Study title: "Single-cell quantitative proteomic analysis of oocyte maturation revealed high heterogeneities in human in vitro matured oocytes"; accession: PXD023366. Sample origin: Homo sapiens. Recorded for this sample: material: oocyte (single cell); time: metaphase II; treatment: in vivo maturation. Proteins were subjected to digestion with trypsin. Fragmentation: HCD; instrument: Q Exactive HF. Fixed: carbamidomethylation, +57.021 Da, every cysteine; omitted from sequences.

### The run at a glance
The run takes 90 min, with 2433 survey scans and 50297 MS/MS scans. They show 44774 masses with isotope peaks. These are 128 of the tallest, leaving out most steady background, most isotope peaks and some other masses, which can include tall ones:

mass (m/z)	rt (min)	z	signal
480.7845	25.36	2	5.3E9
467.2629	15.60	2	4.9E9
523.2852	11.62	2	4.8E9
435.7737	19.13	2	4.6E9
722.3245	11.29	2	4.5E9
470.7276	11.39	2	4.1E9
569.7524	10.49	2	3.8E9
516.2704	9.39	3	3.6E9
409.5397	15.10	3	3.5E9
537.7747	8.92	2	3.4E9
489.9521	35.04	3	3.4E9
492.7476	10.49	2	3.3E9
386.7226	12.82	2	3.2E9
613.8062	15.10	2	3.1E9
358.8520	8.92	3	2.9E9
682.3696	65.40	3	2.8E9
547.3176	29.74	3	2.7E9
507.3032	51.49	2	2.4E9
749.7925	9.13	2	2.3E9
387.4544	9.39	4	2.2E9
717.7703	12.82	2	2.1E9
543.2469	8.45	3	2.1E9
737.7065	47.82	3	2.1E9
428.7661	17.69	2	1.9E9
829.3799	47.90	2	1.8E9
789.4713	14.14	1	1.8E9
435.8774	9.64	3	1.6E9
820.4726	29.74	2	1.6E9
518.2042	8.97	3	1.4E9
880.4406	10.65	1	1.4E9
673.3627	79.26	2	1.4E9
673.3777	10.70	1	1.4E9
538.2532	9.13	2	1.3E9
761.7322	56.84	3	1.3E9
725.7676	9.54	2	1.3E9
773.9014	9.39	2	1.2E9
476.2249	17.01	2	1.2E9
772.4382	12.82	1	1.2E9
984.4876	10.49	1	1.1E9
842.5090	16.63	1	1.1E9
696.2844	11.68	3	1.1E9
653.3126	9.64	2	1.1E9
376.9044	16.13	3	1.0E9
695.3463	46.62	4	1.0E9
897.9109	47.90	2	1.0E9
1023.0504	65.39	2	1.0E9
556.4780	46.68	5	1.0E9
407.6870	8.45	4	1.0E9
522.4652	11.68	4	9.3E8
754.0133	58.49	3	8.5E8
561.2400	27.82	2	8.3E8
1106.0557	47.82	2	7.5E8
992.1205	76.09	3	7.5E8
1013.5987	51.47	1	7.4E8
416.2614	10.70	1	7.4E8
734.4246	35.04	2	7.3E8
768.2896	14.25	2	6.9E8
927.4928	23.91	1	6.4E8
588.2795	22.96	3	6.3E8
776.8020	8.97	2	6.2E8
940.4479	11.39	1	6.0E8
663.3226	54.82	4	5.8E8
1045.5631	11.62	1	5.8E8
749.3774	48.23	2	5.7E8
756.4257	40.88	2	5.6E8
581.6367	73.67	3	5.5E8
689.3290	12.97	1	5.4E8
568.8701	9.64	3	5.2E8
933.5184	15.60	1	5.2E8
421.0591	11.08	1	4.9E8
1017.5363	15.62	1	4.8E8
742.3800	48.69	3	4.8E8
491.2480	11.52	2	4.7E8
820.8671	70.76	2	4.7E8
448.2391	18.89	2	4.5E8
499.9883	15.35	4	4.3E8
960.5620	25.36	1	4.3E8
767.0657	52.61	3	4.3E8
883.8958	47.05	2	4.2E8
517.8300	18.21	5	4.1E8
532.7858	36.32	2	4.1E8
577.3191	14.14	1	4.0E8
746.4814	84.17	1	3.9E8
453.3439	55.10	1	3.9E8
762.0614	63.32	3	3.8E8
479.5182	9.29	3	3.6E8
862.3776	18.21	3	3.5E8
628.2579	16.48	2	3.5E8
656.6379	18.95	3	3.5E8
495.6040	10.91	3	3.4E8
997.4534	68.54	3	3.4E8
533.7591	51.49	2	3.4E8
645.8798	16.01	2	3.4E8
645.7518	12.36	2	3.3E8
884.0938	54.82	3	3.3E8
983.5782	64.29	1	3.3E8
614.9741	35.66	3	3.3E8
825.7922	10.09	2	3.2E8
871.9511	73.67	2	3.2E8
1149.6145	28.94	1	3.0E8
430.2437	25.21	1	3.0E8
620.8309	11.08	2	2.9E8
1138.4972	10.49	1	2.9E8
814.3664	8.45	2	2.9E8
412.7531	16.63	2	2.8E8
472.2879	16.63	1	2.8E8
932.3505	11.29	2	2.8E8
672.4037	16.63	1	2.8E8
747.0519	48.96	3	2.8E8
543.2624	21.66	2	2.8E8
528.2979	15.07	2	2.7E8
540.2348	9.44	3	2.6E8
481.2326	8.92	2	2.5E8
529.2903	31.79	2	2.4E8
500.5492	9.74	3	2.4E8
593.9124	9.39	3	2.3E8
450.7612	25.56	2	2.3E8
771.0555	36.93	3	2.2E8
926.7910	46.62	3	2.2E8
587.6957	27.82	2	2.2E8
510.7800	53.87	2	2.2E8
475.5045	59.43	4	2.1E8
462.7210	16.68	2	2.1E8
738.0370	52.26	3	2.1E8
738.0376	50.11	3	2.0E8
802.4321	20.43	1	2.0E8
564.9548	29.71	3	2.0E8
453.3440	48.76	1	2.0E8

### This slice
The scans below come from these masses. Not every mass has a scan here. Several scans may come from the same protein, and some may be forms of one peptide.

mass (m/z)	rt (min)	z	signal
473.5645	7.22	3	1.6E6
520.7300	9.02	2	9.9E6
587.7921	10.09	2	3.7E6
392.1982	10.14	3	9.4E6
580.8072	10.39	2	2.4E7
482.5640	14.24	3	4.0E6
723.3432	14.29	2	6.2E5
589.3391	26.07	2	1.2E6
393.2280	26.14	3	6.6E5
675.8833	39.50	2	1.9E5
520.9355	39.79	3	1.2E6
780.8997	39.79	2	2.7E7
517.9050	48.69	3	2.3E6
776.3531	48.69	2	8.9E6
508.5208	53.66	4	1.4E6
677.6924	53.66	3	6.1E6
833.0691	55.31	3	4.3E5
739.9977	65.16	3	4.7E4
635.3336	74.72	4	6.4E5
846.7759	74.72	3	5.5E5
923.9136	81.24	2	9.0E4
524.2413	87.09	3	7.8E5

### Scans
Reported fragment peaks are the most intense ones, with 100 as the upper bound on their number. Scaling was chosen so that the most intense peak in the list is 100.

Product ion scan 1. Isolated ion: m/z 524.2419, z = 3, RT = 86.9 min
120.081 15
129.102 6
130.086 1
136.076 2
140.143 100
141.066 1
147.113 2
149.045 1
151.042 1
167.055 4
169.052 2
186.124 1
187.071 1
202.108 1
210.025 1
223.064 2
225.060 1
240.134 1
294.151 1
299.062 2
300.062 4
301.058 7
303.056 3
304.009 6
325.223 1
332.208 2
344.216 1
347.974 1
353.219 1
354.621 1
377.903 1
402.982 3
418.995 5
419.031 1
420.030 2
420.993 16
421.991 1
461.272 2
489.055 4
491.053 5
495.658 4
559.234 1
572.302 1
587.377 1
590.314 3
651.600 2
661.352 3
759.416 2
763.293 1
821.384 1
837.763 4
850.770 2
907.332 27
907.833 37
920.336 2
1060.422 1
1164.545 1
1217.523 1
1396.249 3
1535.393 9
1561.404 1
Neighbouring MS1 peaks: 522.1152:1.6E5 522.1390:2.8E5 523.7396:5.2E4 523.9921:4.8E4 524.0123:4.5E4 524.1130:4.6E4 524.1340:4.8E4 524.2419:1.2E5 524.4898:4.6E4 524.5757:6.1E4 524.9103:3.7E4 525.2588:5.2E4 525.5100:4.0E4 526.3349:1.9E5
Ions assigned: no ion series assigned
Top hit: unidentified

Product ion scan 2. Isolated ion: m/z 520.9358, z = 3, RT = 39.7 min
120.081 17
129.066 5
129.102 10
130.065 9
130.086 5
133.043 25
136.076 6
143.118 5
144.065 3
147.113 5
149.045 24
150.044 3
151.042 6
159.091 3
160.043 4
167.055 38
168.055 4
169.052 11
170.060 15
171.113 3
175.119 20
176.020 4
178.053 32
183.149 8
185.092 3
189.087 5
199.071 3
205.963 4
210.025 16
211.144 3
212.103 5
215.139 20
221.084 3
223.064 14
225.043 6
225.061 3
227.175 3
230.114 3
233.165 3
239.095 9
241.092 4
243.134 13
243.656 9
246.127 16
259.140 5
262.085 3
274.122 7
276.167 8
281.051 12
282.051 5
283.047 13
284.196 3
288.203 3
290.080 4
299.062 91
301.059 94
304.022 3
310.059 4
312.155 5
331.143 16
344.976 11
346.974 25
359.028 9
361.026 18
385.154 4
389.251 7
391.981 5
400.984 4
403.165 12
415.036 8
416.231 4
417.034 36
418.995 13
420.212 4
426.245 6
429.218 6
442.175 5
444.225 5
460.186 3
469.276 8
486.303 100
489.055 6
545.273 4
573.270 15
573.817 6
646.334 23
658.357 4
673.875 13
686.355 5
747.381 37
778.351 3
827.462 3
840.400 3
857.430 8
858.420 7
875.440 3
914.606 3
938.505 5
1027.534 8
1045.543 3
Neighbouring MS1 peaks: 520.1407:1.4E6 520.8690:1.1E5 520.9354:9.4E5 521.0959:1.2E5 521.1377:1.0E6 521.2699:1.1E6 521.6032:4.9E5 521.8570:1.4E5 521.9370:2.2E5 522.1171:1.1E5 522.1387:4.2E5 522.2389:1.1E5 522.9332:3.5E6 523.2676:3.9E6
Ions assigned: 175.12 [y1 +R], 276.17 [y2 +T], 389.25 [y3 +I], 486.30 [y4 +P], 243.66 [y4++], 646.33 [y5 +C], 747.38 [y6 +T], 875.44 [y7 +Q], 1045.54 [y9 +GL], 243.13 [b2 +LE], 403.17 [b3 +C], 573.27 [b5 +LG], 686.36 [b6 +L], 259.14 [y2-NH3], 469.28 [y4-NH3], 857.43 [y7-H2O], 858.42 [y7-NH3], 429.22 [y7-H2O++], 1027.53 [y9-H2O], 385.15 [b3-H2O], 215.14 [a2], 545.27 [a5], 658.36 [a6], 284.20 [internal LGL], 331.14 [internal CLG], 444.23 [internal CLGL], 460.19 [internal ECLG], 133.04 [Imm-C(cam)]
Top hit: LECLGLQTCPITR
Probability correct: 99%
Could also be: -

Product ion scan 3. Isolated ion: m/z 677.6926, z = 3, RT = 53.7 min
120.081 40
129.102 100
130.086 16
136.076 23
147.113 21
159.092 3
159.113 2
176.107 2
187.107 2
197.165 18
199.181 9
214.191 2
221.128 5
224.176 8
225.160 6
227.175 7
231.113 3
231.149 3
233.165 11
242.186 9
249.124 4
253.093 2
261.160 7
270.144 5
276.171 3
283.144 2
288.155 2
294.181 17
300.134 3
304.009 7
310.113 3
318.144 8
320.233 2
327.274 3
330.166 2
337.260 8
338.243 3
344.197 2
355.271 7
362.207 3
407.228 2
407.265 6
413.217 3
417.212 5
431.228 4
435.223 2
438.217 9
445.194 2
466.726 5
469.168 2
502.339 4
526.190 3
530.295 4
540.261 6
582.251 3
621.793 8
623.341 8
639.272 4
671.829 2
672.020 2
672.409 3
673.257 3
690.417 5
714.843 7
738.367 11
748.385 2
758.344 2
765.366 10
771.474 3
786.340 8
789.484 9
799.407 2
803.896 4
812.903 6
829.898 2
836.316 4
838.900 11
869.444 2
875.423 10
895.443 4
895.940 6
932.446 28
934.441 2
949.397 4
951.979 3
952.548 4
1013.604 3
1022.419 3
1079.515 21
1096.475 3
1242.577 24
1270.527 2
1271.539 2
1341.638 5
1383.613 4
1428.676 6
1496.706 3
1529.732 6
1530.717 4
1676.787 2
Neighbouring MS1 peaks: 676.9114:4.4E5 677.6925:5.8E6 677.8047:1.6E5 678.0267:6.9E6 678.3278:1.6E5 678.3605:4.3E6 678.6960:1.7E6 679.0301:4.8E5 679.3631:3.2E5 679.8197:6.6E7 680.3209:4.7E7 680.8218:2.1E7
Ions assigned: 147.11 [y1 +K], 294.18 [y2 +F], 407.27 [y3 +L], 623.34 [y5 +SE], 738.37 [y6 +D], 875.42 [y7 +H], 438.22 [y7++], 932.45 [y8 +G], 466.73 [y8++], 1079.52 [y9 +F], 540.26 [y9++], 1242.58 [y10 +Y], 621.79 [y10++], 1341.64 [y11 +V], 1428.68 [y12 +S], 714.84 [y12++], 1529.73 [y13 +T], 765.37 [y13++], 1676.79 [y14 +F], 838.90 [y14++], 895.44 [y15++ +I], 951.98 [y16++ +L], 242.19 [b2 +KL], 355.27 [b3 +I], 502.34 [b4 +F], 690.42 [b6 +TS], 789.48 [b7 +V], 952.55 [b8 +Y], 748.39 [b13++], 812.90 [b14++ +E], 869.44 [b15++ +L], 129.10 [y1-H2O], 130.09 [y1-NH3], 276.17 [y2-H2O], 829.90 [y14-H2O++], 224.18 [b2-H2O], 225.16 [b2-NH3], 337.26 [b3-H2O], 338.24 [b3-NH3], 672.41 [b6-H2O], 771.47 [b7-H2O], 803.90 [b14-H2O++], 214.19 [a2], 327.27 [a3], 672.02 [prec-NH3+++], 159.11 [internal SV-CO], 187.11 [internal SV], 199.18 [internal LI-CO], 221.13 [internal FT-CO], 227.18 [internal LI], 231.11 [internal FT-H2O], 233.17 [internal IF-CO], 249.12 [internal FT], 253.09 [internal HD], 261.16 [internal IF], 270.14 [internal TSV-H2O], 288.16 [internal TSV], 310.11 [internal GHD], 330.17 [internal SEL], 344.20 [internal IFT-H2O], 362.21 [internal IFT], 435.22 [internal FTSV], 445.19 [internal DSEL], 469.17 [internal HDSE], 120.08 [Imm-F], 136.08 [Imm-Y], 895.94 [y15++ M+1]
Top hit: KLIFTSVYFGHDSELFK
Probability correct: 99%
Could also be: -

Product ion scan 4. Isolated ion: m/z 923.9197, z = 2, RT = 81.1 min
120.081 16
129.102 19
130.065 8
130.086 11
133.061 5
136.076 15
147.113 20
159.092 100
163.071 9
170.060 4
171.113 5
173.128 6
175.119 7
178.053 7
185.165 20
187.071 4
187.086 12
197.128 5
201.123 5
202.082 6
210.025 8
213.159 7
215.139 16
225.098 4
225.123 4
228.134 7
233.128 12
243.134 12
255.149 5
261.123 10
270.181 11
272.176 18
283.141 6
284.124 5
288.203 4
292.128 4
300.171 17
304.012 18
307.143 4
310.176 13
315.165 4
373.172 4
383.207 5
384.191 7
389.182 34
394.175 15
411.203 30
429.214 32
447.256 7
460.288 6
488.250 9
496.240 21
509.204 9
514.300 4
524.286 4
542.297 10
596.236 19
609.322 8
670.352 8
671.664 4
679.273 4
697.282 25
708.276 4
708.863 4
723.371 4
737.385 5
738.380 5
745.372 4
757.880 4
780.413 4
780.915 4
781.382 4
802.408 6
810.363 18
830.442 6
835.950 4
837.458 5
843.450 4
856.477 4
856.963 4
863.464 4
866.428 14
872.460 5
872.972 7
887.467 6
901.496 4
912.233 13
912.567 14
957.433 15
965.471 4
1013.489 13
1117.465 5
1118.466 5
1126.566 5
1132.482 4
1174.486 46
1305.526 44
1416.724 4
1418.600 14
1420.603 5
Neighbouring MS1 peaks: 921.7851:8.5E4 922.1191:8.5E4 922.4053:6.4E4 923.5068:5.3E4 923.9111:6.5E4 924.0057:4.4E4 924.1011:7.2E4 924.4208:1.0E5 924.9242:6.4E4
Ions assigned: 147.11 [y1 +K], 307.14 [y2 +C], 394.18 [y3 +S], 509.20 [y4 +D], 596.24 [y5 +S], 697.28 [y6 +T], 810.36 [y7 +L], 957.43 [y8 +F], 1117.47 [y9 +C], 1174.49 [y10 +G], 1305.53 [y11 +M], 1418.60 [y12 +L], 243.13 [b2 +EL], 429.21 [b3 +W], 542.30 [b4 +L], 129.10 [y1-H2O], 130.09 [y1-NH3], 679.27 [y6-H2O], 225.12 [b2-H2O], 411.20 [b3-H2O], 524.29 [b4-H2O], 215.14 [a2], 514.30 [a4], 272.18 [internal LW-CO], 300.17 [internal LW], 120.08 [Imm-F], 159.09 [Imm-W], 1118.47 [y9 M+1]
Top hit: ELWLMGCFLTSDSCK
Probability correct: 90%
Could also be: -

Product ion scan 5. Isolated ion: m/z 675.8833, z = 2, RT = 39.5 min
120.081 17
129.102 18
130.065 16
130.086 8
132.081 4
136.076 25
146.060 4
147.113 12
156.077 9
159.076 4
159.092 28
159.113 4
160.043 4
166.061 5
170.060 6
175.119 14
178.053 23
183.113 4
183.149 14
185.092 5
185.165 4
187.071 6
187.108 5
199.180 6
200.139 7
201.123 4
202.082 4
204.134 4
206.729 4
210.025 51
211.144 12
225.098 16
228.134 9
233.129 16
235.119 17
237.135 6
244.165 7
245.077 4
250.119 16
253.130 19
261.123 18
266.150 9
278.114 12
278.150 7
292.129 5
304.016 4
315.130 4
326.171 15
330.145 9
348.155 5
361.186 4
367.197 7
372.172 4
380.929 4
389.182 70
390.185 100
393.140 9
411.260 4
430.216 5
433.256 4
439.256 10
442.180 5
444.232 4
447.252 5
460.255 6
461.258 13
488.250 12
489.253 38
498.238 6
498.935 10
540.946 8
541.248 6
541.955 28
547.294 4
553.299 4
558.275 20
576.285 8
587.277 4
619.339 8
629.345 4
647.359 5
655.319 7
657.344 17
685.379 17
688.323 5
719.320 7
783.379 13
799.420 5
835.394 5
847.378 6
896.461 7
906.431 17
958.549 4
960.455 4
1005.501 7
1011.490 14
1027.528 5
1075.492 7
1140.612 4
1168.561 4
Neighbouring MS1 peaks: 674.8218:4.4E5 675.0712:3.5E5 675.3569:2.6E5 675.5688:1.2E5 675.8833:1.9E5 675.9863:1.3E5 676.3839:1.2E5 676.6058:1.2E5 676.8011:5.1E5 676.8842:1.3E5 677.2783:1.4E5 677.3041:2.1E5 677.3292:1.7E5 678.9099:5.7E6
Ions assigned: 156.08 [y1 +H], 253.13 [y2 +P], 390.19 [y3 +H], 489.25 [y4 +V], 685.38 [y6 +PV], 799.42 [y7 +N], 1027.53 [y9 +DI], 1140.61 [y10 +L], 619.34 [y11++ +P], 211.14 [b2 +LP], 439.26 [b4 +LD], 235.12 [y2-H2O], 183.15 [a2], 411.26 [a4], 326.17 [internal PLD], 433.26 [internal PVVH], 553.30 [internal PLDIN]
Top hit: LPLDINPVVHPH
Probability correct: 99%
Could also be: -

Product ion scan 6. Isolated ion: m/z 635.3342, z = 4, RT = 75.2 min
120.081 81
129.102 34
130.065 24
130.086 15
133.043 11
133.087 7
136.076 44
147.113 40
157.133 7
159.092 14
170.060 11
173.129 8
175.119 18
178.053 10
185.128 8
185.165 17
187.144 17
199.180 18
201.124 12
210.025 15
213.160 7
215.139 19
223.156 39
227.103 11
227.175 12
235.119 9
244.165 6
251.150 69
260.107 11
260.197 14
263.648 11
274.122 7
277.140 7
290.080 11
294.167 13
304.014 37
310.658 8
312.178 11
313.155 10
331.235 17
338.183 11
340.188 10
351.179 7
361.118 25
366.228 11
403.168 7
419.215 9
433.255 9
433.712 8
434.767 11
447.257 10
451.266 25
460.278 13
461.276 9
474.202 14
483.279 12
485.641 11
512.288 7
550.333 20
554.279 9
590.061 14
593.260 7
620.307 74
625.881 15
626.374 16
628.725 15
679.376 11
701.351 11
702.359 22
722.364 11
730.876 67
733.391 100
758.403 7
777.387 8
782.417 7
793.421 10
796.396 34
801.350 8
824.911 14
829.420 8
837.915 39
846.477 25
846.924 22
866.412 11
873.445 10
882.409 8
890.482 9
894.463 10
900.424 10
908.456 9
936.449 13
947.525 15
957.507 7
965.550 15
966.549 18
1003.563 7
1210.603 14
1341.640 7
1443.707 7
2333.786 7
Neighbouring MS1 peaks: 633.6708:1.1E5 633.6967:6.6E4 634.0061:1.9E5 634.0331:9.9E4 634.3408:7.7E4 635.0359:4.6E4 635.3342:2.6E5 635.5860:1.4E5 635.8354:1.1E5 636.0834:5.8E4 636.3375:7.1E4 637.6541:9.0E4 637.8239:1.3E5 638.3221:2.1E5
Ions assigned: 147.11 [y1 +K], 260.20 [y2 +L], 331.24 [y3 +A], 460.28 [y4 +E], 620.31 [y5 +C], 310.66 [y5++], 733.39 [y6 +L], 846.48 [y7 +L], 947.53 [y8 +T], 824.91 [y14++], 873.45 [y15++ +P], 251.15 [b2 +HL], 338.18 [b3 +S], 451.27 [b4 +L], 550.33 [b5 +V], 679.38 [b6 +E], 340.19 [b6++], 793.42 [b7 +N], 890.48 [b8 +P], 1003.56 [b9 +L], 702.36 [b12++ +RDE], 730.88 [b13++ +G], 796.40 [b14++ +M], 846.92 [b15++ +T], 129.10 [y1-H2O], 130.09 [y1-NH3], 433.26 [b4-H2O], 1443.71 [b13-NH3], 722.36 [b13-NH3++], 837.92 [b15-H2O++], 894.46 [b16-H2O++], 223.16 [a2], 157.13 [internal AL-CO], 173.13 [internal LS-CO], 185.13 [internal AL], 185.17 [internal LV-CO], 187.14 [internal TL-CO], 199.18 [internal LL-CO], 201.12 [internal LS], 213.16 [internal LV], 215.14 [internal TL], 227.18 [internal LL], 274.12 [internal LC], 290.08 [internal CE], 361.12 [internal CEA], 403.17 [internal LCE], 474.20 [internal LCEA], 133.04 [Imm-C(cam)]
Top hit: HLSLVENPLRDEGMTLLCEALK
Probability correct: 99%
Could also be: -

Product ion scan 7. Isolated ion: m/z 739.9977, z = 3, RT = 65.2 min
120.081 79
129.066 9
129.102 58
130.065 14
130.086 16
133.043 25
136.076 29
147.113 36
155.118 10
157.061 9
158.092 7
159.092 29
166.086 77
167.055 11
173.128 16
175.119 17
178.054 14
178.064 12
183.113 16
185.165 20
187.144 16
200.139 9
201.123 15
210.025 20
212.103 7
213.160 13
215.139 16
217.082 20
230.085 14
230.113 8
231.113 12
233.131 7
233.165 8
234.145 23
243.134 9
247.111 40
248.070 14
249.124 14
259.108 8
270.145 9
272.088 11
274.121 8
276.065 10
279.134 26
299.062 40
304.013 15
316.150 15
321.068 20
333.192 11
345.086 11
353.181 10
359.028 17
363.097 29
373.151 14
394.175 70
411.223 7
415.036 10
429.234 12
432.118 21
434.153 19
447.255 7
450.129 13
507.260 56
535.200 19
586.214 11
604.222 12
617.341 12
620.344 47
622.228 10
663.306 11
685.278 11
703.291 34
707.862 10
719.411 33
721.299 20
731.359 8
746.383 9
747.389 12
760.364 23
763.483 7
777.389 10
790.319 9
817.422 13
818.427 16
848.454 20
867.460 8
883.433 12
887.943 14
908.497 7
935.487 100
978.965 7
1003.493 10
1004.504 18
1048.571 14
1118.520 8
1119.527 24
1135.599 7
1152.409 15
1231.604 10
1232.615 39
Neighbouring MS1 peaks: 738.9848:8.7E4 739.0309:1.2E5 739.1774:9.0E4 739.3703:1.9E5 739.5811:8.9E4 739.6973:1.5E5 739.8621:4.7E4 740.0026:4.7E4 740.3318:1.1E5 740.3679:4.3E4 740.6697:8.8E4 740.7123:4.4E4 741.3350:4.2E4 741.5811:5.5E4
Ions assigned: 147.11 [y1 +K], 234.15 [y2 +S], 394.18 [y3 +C], 507.26 [y4 +L], 620.34 [y5 +L], 719.41 [y6 +V], 848.45 [y7 +E], 935.49 [y8 +S], 1048.57 [y9 +I], 1135.60 [y10 +S], 321.07 [b2 +CC], 434.15 [b3 +L], 535.20 [b4 +T], 622.23 [b5 +S], 721.30 [b6 +V], 129.10 [y1-H2O], 130.09 [y1-NH3], 1232.62 [y11-H2O], 604.22 [b5-H2O], 703.29 [b6-H2O], 790.32 [b7-H2O], 1152.41 [b10-H2O], 133.04 [a1], 316.15 [internal DSI], 345.09 [internal SCD-H2O], 363.10 [internal SCD], 429.23 [internal ISEV], 450.13 [internal SCDS]
Top hit: CCLTSVSCDSISEVLLCSK
Probability correct: 99%
Could also be: -

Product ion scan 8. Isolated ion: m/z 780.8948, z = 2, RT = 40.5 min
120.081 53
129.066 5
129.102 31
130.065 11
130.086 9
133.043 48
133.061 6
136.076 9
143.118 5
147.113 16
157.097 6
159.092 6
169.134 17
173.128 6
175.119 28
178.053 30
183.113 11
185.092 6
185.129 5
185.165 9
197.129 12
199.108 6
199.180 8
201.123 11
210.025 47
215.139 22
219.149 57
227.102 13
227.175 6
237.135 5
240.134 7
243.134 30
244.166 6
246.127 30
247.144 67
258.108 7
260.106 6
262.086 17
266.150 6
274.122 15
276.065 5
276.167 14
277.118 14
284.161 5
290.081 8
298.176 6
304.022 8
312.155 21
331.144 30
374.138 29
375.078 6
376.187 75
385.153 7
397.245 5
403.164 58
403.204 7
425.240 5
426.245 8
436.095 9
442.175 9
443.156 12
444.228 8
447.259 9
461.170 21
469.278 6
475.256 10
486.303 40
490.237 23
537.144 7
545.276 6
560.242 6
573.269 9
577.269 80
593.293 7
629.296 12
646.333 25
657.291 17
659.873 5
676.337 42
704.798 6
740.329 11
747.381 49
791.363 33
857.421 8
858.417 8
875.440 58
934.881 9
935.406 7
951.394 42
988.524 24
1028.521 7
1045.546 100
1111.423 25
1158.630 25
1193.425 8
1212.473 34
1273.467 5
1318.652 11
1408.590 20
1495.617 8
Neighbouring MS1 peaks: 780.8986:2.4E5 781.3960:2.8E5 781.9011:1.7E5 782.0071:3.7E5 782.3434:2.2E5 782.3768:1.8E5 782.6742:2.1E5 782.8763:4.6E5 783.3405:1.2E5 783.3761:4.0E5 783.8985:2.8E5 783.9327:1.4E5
The same neutral mass as scan 2, in a different charge state. The peaks in common include scan 2's b5, y1, y2, y4, y5, y6, y7 and y9.
Ions assigned: 175.12 [y1 +R], 276.17 [y2 +T], 486.30 [y4 +PI], 646.33 [y5 +C], 747.38 [y6 +T], 875.44 [y7 +Q], 988.52 [y8 +L], 1045.55 [y9 +G], 1158.63 [y10 +L], 1318.65 [y11 +C], 243.13 [b2 +LE], 403.16 [b3 +C], 573.27 [b5 +LG], 469.28 [y4-NH3], 858.42 [y7-NH3], 1028.52 [y9-NH3], 385.15 [b3-H2O], 215.14 [a2], 545.28 [a5], 331.14 [internal CLG], 444.23 [internal CLGL], 133.04 [Imm-C(cam)]
Top hit: LECLGLQTCPITR
Probability correct: 99%
Could also be: -
Likely co-fragmented peptide: VFEVPEM[+15.9949]SPVTCCDVSSNNR (3+), giving 247.14 [b2], 376.19 [b3], 403.20 [y3], 475.26 [b4], 490.24 [y4], 577.27 [y5], 676.34 [y6], 791.36 [y7], 951.39 [y8], 1111.42 [y9], 1212.47 [y10], 1408.59 [y12], 1495.62 [y13]

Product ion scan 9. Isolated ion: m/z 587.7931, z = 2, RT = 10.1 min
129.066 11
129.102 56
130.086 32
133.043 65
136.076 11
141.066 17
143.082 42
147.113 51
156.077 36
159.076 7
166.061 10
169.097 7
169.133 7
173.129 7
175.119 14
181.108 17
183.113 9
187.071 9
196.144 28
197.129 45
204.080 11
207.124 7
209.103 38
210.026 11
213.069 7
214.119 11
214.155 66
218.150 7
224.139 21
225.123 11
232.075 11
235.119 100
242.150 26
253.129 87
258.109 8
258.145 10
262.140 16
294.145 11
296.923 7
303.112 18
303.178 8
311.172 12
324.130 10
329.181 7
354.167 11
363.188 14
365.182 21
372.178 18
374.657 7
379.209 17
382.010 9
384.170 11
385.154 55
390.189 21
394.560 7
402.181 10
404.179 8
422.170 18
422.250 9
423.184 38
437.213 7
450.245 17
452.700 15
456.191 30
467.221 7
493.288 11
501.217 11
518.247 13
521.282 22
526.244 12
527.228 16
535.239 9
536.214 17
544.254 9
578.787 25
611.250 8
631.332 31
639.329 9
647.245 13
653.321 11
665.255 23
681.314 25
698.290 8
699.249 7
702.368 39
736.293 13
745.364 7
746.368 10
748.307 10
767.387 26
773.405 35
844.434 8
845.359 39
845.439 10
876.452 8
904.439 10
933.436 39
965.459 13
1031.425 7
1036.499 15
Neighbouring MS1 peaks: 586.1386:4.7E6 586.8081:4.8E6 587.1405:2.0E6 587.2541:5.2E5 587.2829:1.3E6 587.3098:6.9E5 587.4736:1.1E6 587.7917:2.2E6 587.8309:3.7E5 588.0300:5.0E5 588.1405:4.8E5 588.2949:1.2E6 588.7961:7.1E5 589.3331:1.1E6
Ions assigned: 156.08 [y1 +H], 253.13 [y2 +P], 390.19 [y3 +H], 518.25 [y4 +Q], 631.33 [y5 +L], 702.37 [y6 +A], 773.41 [y7 +A], 933.44 [y8 +C], 467.22 [y8++], 242.15 [b2 +QL], 402.18 [b3 +C], 544.25 [b5 +AA], 235.12 [y2-H2O], 372.18 [y3-H2O], 501.22 [y4-NH3], 224.14 [b2-H2O], 225.12 [b2-NH3], 384.17 [b3-H2O], 385.15 [b3-NH3], 456.19 [b4-NH3], 526.24 [b5-H2O], 527.23 [b5-NH3], 639.33 [b6-H2O], 767.39 [b7-H2O], 904.44 [b8-H2O], 214.16 [a2], 578.79 [prec-H2O++], 303.11 [internal CAA], 379.21 [internal LQH], 450.25 [internal ALQH], 133.04 [Imm-C(cam)]
Top hit: QLCAALQHPH
Probability correct: 99%
Could also be: -

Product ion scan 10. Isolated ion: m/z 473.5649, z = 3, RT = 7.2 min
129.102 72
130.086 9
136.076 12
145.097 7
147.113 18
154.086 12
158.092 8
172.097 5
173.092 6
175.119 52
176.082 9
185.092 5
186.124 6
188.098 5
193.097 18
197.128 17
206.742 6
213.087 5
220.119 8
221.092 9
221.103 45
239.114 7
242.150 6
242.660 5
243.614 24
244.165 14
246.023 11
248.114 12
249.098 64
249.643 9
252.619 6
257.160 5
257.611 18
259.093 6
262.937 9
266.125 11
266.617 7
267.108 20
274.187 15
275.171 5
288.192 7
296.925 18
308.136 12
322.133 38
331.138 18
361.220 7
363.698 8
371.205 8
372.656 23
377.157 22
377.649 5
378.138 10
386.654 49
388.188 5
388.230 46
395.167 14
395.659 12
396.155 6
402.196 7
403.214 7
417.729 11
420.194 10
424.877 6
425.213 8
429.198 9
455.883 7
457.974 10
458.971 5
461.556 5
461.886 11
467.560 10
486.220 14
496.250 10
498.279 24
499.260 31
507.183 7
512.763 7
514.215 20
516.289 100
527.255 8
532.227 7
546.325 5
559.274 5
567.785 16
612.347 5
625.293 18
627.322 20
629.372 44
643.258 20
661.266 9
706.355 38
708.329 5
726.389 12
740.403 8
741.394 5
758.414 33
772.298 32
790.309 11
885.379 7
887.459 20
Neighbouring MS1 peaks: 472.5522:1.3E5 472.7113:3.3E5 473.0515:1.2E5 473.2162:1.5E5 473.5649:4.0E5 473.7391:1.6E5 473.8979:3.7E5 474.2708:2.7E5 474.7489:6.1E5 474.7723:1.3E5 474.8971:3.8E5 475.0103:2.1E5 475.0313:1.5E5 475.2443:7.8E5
Ions assigned: 175.12 [y1 +R], 274.19 [y2 +V], 388.23 [y3 +N], 516.29 [y4 +Q], 629.37 [y5 +I], 758.41 [y6 +E], 887.46 [y7 +E], 512.76 [y8++ +H], 267.11 [b2 +EH], 395.17 [b3 +Q], 532.23 [b4 +H], 266.62 [b4++], 661.27 [b5 +E], 331.14 [b5++], 790.31 [b6 +E], 395.66 [b6++], 158.09 [y1-NH3], 257.16 [y2-NH3], 371.21 [y3-NH3], 498.28 [y4-H2O], 499.26 [y4-NH3], 612.35 [y5-NH3], 740.40 [y6-H2O], 741.39 [y6-NH3], 567.79 [y9-H2O++], 249.10 [b2-H2O], 377.16 [b3-H2O], 378.14 [b3-NH3], 514.22 [b4-H2O], 257.61 [b4-H2O++], 643.26 [b5-H2O], 322.13 [b5-H2O++], 772.30 [b6-H2O], 386.65 [b6-H2O++], 885.38 [b7-H2O], 239.11 [a2], 467.56 [prec-H2O+++], 242.15 [internal IQ], 259.09 [internal EE], 266.13 [internal HQ]
Top hit: EHQHEEIQNVR
Probability correct: 99%
Could also be: -

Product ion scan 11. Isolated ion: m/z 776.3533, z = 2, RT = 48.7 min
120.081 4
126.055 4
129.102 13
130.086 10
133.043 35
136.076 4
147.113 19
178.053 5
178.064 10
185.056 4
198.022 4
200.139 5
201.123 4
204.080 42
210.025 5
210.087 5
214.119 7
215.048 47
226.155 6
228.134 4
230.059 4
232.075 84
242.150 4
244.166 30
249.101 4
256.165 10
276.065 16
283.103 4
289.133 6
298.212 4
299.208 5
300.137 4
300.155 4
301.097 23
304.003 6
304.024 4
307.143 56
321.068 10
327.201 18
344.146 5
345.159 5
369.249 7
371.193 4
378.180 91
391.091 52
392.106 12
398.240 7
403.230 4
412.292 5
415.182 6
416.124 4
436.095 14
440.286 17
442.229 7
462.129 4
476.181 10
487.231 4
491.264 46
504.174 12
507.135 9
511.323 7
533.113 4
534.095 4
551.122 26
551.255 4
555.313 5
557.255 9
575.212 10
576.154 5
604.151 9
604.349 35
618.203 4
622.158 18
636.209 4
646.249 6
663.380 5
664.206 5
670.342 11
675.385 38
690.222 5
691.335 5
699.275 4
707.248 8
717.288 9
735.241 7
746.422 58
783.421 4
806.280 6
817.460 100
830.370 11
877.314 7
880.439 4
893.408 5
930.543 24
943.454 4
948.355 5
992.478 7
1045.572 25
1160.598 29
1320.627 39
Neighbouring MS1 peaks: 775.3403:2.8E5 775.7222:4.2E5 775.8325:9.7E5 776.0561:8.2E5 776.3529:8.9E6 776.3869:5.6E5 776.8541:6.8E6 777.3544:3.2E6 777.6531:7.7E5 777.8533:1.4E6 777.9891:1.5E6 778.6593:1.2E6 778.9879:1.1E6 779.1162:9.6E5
Ions assigned: 147.11 [y1 +K], 307.14 [y2 +C], 378.18 [y3 +A], 491.26 [y4 +I], 604.35 [y5 +L], 675.39 [y6 +A], 746.42 [y7 +A], 817.46 [y8 +A], 930.54 [y9 +I], 1045.57 [y10 +D], 1160.60 [y11 +D], 1320.63 [y12 +C], 232.08 [b2 +AC], 392.11 [b3 +C], 507.14 [b4 +D], 622.16 [b5 +D], 735.24 [b6 +I], 806.28 [b7 +A], 877.31 [b8 +A], 948.36 [b9 +A], 129.10 [y1-H2O], 130.09 [y1-NH3], 289.13 [y2-H2O], 604.15 [b5-H2O], 204.08 [a2], 707.25 [a6], 214.12 [internal AAA], 256.17 [internal IAA], 276.07 [internal CD], 298.21 [internal ALI], 300.16 [internal DIA], 321.07 [internal CC], 327.20 [internal IAAA], 344.15 [internal DDI], 345.16 [internal IAC], 369.25 [internal AALI], 371.19 [internal DIAA], 391.09 [internal CDD], 415.18 [internal DDIA], 436.10 [internal CCD], 504.17 [internal CDDI], 551.12 [internal CCDD], 133.04 [Imm-C(cam)]
Top hit: ACCDDIAAALIACK
Probability correct: 99%
Could also be: -

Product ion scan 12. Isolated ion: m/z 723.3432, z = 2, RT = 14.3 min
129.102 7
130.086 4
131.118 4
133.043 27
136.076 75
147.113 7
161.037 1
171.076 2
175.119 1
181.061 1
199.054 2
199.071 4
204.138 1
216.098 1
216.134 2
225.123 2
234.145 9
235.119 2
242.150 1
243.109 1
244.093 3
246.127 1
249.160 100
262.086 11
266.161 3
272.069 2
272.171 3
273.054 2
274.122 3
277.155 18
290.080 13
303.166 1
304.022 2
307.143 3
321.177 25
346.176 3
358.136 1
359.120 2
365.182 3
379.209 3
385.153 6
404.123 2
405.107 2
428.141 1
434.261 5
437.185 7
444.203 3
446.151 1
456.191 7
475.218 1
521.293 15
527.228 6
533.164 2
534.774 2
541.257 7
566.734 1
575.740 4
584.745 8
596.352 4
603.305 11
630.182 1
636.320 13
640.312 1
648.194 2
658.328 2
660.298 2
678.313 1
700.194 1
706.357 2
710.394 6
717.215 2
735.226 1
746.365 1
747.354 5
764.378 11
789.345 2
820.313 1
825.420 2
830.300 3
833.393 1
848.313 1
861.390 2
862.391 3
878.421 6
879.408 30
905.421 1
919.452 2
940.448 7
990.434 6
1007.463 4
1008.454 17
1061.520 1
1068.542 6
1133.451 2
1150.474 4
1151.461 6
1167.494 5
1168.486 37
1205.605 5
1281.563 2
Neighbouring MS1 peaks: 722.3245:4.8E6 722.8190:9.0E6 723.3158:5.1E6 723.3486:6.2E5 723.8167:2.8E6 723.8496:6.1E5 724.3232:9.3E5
Ions assigned: 147.11 [y1 +K], 307.14 [y2 +C], 444.20 [y3 +H], 541.26 [y4 +P], 678.31 [y5 +H], 919.45 [y7 +LQ], 225.12 [b2 +[-17.0265]-QL], 385.15 [b3 +C], 456.19 [b4 +A], 527.23 [b5 +A], 640.31 [b6 +L], 129.10 [y1-H2O], 130.09 [y1-NH3], 789.35 [y6-NH3], 1281.56 [b11-H2O], 133.04 [Imm-C(cam)]
Top hit: [-17.0265]-QLCAALQHPHCK
Probability correct: 90%
Could also be: -

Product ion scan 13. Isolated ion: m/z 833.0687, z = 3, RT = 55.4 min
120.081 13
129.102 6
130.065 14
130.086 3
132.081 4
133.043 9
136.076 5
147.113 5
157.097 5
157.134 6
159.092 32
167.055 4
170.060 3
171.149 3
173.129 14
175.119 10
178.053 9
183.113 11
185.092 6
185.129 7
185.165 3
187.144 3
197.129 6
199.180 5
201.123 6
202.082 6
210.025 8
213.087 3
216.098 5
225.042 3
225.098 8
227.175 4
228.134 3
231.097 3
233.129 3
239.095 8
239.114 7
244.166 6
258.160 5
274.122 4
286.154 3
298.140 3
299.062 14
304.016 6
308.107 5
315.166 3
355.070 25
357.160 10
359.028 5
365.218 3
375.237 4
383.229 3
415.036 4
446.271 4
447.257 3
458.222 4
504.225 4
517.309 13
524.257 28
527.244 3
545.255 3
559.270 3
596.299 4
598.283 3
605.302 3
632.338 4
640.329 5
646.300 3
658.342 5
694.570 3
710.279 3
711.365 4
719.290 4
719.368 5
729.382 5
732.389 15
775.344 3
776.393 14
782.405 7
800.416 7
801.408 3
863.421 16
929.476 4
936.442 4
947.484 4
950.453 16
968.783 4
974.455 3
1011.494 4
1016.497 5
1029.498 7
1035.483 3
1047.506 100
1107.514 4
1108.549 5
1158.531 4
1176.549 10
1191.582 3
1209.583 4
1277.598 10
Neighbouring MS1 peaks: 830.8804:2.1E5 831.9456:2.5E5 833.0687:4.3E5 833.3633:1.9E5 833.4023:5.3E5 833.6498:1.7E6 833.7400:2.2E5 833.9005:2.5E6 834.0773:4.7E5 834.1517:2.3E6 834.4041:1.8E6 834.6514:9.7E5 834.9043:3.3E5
Ions assigned: 175.12 [y1 +R], 375.24 [y3 +SI], 446.27 [y4 +A], 517.31 [y5 +A], 632.34 [y6 +D], 719.37 [y7 +S], 776.39 [y8 +G], 863.42 [y9 +S], 950.45 [y10 +S], 1047.51 [y11 +P], 524.26 [y11++], 1176.55 [y12 +E], 1277.60 [y13 +T], 185.13 [b2 +LA], 458.22 [b5 +SGE], 559.27 [b6 +T], 658.34 [b7 +V], 729.38 [b8 +A], 800.42 [b9 +A], 947.48 [b10 +F], 1107.51 [b11 +C], 1029.50 [y11-H2O], 1158.53 [y12-H2O], 640.33 [b7-H2O], 711.37 [b8-H2O], 782.41 [b9-H2O], 929.48 [b10-H2O], 157.13 [a2], 244.17 [a3], 157.10 [internal PS-CO], 173.13 [internal TV-CO], 183.11 [internal TV-H2O], 185.09 [internal PS], 201.12 [internal TV], 213.09 [internal ET-H2O], 216.10 [internal ASG], 231.10 [internal ET], 274.12 [internal CL], 308.11 [internal FC], 120.08 [Imm-F], 133.04 [Imm-C(cam)]
Top hit: LASGETVAAFCLTEPSSGSDAASIR
Probability correct: 99%
Could also be: -

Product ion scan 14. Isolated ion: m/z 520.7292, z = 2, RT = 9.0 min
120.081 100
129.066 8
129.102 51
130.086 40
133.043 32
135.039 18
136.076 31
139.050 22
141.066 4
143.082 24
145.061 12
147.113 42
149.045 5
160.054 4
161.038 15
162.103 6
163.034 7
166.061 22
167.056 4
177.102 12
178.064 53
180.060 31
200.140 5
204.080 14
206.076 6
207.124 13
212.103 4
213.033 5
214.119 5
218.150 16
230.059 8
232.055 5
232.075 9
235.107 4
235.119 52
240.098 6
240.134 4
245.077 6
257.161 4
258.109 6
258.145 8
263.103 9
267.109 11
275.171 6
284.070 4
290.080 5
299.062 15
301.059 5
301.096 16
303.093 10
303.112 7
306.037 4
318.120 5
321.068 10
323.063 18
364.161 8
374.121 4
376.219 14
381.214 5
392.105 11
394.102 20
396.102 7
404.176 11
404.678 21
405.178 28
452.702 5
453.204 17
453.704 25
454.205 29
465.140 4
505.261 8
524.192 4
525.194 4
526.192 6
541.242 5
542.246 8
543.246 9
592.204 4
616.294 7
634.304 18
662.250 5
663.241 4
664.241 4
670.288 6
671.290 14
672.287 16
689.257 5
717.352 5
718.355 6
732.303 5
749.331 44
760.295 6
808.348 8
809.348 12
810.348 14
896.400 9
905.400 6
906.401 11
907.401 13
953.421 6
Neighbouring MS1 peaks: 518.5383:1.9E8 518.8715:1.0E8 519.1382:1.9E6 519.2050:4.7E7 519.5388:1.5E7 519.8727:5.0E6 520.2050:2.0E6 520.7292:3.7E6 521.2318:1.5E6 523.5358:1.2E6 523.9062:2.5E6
Ions assigned: 147.11 [y1 +K], 275.17 [y2 +Q], 376.22 [y3 +T], 505.26 [y4 +E], 634.30 [y5 +E], 749.33 [y6 +D], 896.40 [y7 +F], 953.42 [y8 +G], 145.06 [b2 +SG], 129.10 [y1-H2O], 130.09 [y1-NH3], 257.16 [y2-H2O], 258.15 [y2-NH3], 616.29 [y5-H2O], 732.30 [y6-NH3], 374.12 [internal DEE], 120.08 [Imm-F]
Top hit: SGFDEETQK
Probability correct: 99%
Could also be: -

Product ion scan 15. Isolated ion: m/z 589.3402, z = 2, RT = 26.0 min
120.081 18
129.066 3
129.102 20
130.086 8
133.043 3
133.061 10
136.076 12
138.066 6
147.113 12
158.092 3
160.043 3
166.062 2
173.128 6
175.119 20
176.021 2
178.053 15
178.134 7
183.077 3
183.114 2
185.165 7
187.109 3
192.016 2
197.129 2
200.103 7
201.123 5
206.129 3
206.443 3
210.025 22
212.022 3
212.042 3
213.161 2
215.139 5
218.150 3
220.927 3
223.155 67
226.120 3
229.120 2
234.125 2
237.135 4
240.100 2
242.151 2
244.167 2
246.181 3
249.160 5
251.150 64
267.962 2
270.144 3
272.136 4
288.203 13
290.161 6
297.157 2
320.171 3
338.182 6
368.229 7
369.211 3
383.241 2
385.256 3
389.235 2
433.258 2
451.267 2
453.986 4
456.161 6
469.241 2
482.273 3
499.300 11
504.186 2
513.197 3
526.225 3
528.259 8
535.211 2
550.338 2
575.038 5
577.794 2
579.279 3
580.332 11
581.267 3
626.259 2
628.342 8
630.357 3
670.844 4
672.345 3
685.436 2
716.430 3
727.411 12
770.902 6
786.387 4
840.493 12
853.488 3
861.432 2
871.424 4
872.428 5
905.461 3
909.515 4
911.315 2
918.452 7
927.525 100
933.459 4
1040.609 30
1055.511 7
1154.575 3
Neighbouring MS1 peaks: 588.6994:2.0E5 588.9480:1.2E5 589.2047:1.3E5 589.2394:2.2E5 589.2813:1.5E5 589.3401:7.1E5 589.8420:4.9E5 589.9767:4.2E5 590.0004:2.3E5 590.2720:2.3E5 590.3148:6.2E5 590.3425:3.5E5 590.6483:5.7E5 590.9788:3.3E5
Relative to scan 6, the neutral mass is about 1360.64 Da lighter. Shared peaks include that scan's b2, b3, b4 and b5.
Ions assigned: 175.12 [y1 +R], 288.20 [y2 +L], 385.26 [y3 +P], 499.30 [y4 +N], 628.34 [y5 +E], 727.41 [y6 +V], 840.49 [y7 +L], 927.53 [y8 +S], 1040.61 [y9 +L], 251.15 [b2 +HL], 338.18 [b3 +S], 451.27 [b4 +L], 550.34 [b5 +V], 158.09 [y1-NH3], 368.23 [y3-NH3], 482.27 [y4-NH3], 909.52 [y8-H2O], 320.17 [b3-H2O], 433.26 [b4-H2O], 223.16 [a2], 580.33 [prec-H2O++], 173.13 [internal LS-CO], 183.11 [internal LS-H2O], 185.17 [internal LV-CO], 201.12 [internal LS], 213.16 [internal LV], 229.12 [internal VE]
Top hit: HLSLVENPLR
Probability correct: 99%
Could also be: -

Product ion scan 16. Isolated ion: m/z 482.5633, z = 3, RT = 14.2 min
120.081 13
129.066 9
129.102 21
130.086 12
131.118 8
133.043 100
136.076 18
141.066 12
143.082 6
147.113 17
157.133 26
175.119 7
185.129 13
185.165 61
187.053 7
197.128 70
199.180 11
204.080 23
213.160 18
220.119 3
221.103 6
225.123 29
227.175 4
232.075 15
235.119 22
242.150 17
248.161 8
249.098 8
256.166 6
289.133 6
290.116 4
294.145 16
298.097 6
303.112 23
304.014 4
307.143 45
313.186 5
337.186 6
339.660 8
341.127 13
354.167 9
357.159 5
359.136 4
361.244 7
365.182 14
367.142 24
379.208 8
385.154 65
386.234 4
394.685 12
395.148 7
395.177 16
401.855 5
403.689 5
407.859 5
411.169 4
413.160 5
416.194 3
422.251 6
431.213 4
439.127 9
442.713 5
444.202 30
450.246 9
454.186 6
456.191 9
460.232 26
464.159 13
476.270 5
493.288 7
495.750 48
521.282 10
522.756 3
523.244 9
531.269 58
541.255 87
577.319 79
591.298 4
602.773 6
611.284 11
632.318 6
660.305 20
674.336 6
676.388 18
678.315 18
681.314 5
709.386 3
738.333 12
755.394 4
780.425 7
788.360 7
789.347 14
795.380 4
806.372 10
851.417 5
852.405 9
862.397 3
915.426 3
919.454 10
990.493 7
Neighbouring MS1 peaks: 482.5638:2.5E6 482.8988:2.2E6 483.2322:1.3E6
The same neutral mass as scan 12, in a different charge state and at about the same time. Recurring here: that scan's b3, b4, y1, y2, y3, y4, y5 and y7.
Ions assigned: 147.11 [y1 +K], 307.14 [y2 +C], 444.20 [y3 +H], 541.26 [y4 +P], 678.32 [y5 +H], 339.66 [y5++], 806.37 [y6 +Q], 403.69 [y6++], 919.45 [y7 +L], 460.23 [y7++], 990.49 [y8 +A], 495.75 [y8++], 531.27 [y9++ +A], 611.28 [y10++ +C], 407.86 [y10+++], 225.12 [b2 +[-17.0265]-QL], 385.15 [b3 +C], 456.19 [b4 +A], 129.10 [y1-H2O], 130.09 [y1-NH3], 289.13 [y2-H2O], 290.12 [y2-NH3], 523.24 [y4-H2O], 789.35 [y6-NH3], 395.18 [y6-NH3++], 522.76 [y9-NH3++], 602.77 [y10-NH3++], 367.14 [b3-H2O], 197.13 [a2], 357.16 [a3], 143.08 [internal AA], 157.13 [internal AL-CO], 185.13 [internal AL], 204.08 [internal CA-CO], 232.08 [internal CA], 235.12 [internal HP], 242.15 [internal LQ], 256.17 [internal AAL], 298.10 [internal HC], 303.11 [internal CAA], 313.19 [internal ALQ], 379.21 [internal LQH], 395.15 [internal PHC], 416.19 [internal LCAA], 450.25 [internal ALQH], 133.04 [Imm-C(cam)]
Top hit: [-17.0265]-QLCAALQHPHCK
Probability correct: 99%
Could also be: -

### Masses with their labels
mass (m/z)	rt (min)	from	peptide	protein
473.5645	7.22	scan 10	EHQHEEIQNVR	ATL3
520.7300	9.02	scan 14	SGFDEETQK	NLRP9
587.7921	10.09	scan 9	QLCAALQHPH	NLRP9
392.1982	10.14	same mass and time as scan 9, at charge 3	QLCAALQHPH	NLRP9
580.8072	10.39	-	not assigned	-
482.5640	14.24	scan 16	[-17.0265]-QLCAALQHPHCK	NLRP9
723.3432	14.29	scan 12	[-17.0265]-QLCAALQHPHCK	NLRP9
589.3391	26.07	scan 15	HLSLVENPLR	NLRP9
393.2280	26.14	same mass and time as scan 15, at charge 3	HLSLVENPLR	NLRP9
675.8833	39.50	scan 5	LPLDINPVVHPH	TTLL12
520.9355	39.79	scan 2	LECLGLQTCPITR	NLRP9
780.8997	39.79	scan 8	LECLGLQTCPITR	NLRP9
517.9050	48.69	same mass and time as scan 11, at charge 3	ACCDDIAAALIACK	NLRP9
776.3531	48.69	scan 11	ACCDDIAAALIACK	NLRP9
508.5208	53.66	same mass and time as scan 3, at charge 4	KLIFTSVYFGHDSELFK	NLRP9
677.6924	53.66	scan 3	KLIFTSVYFGHDSELFK	NLRP9
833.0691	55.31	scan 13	LASGETVAAFCLTEPSSGSDAASIR	ACADVL
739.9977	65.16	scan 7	CCLTSVSCDSISEVLLCSK	NLRP9
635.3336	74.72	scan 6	HLSLVENPLRDEGMTLLCEALK	NLRP9
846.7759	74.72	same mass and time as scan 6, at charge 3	HLSLVENPLRDEGMTLLCEALK	NLRP9
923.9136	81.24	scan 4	ELWLMGCFLTSDSCK	NLRP9
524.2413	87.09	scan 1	not assigned	-

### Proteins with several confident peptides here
- Scans 2, 3, 4, 6, 7, 8, 9, 11, 12, 14, 15 and 16: 10 peptides of NACHT, LRR and PYD domains-containing protein 9 (NLRP9, Q7RTR0). These scans cover residues 663-679, 746-767, 781-799, 832-846, 875-913 and 952-960 of its 991 residues.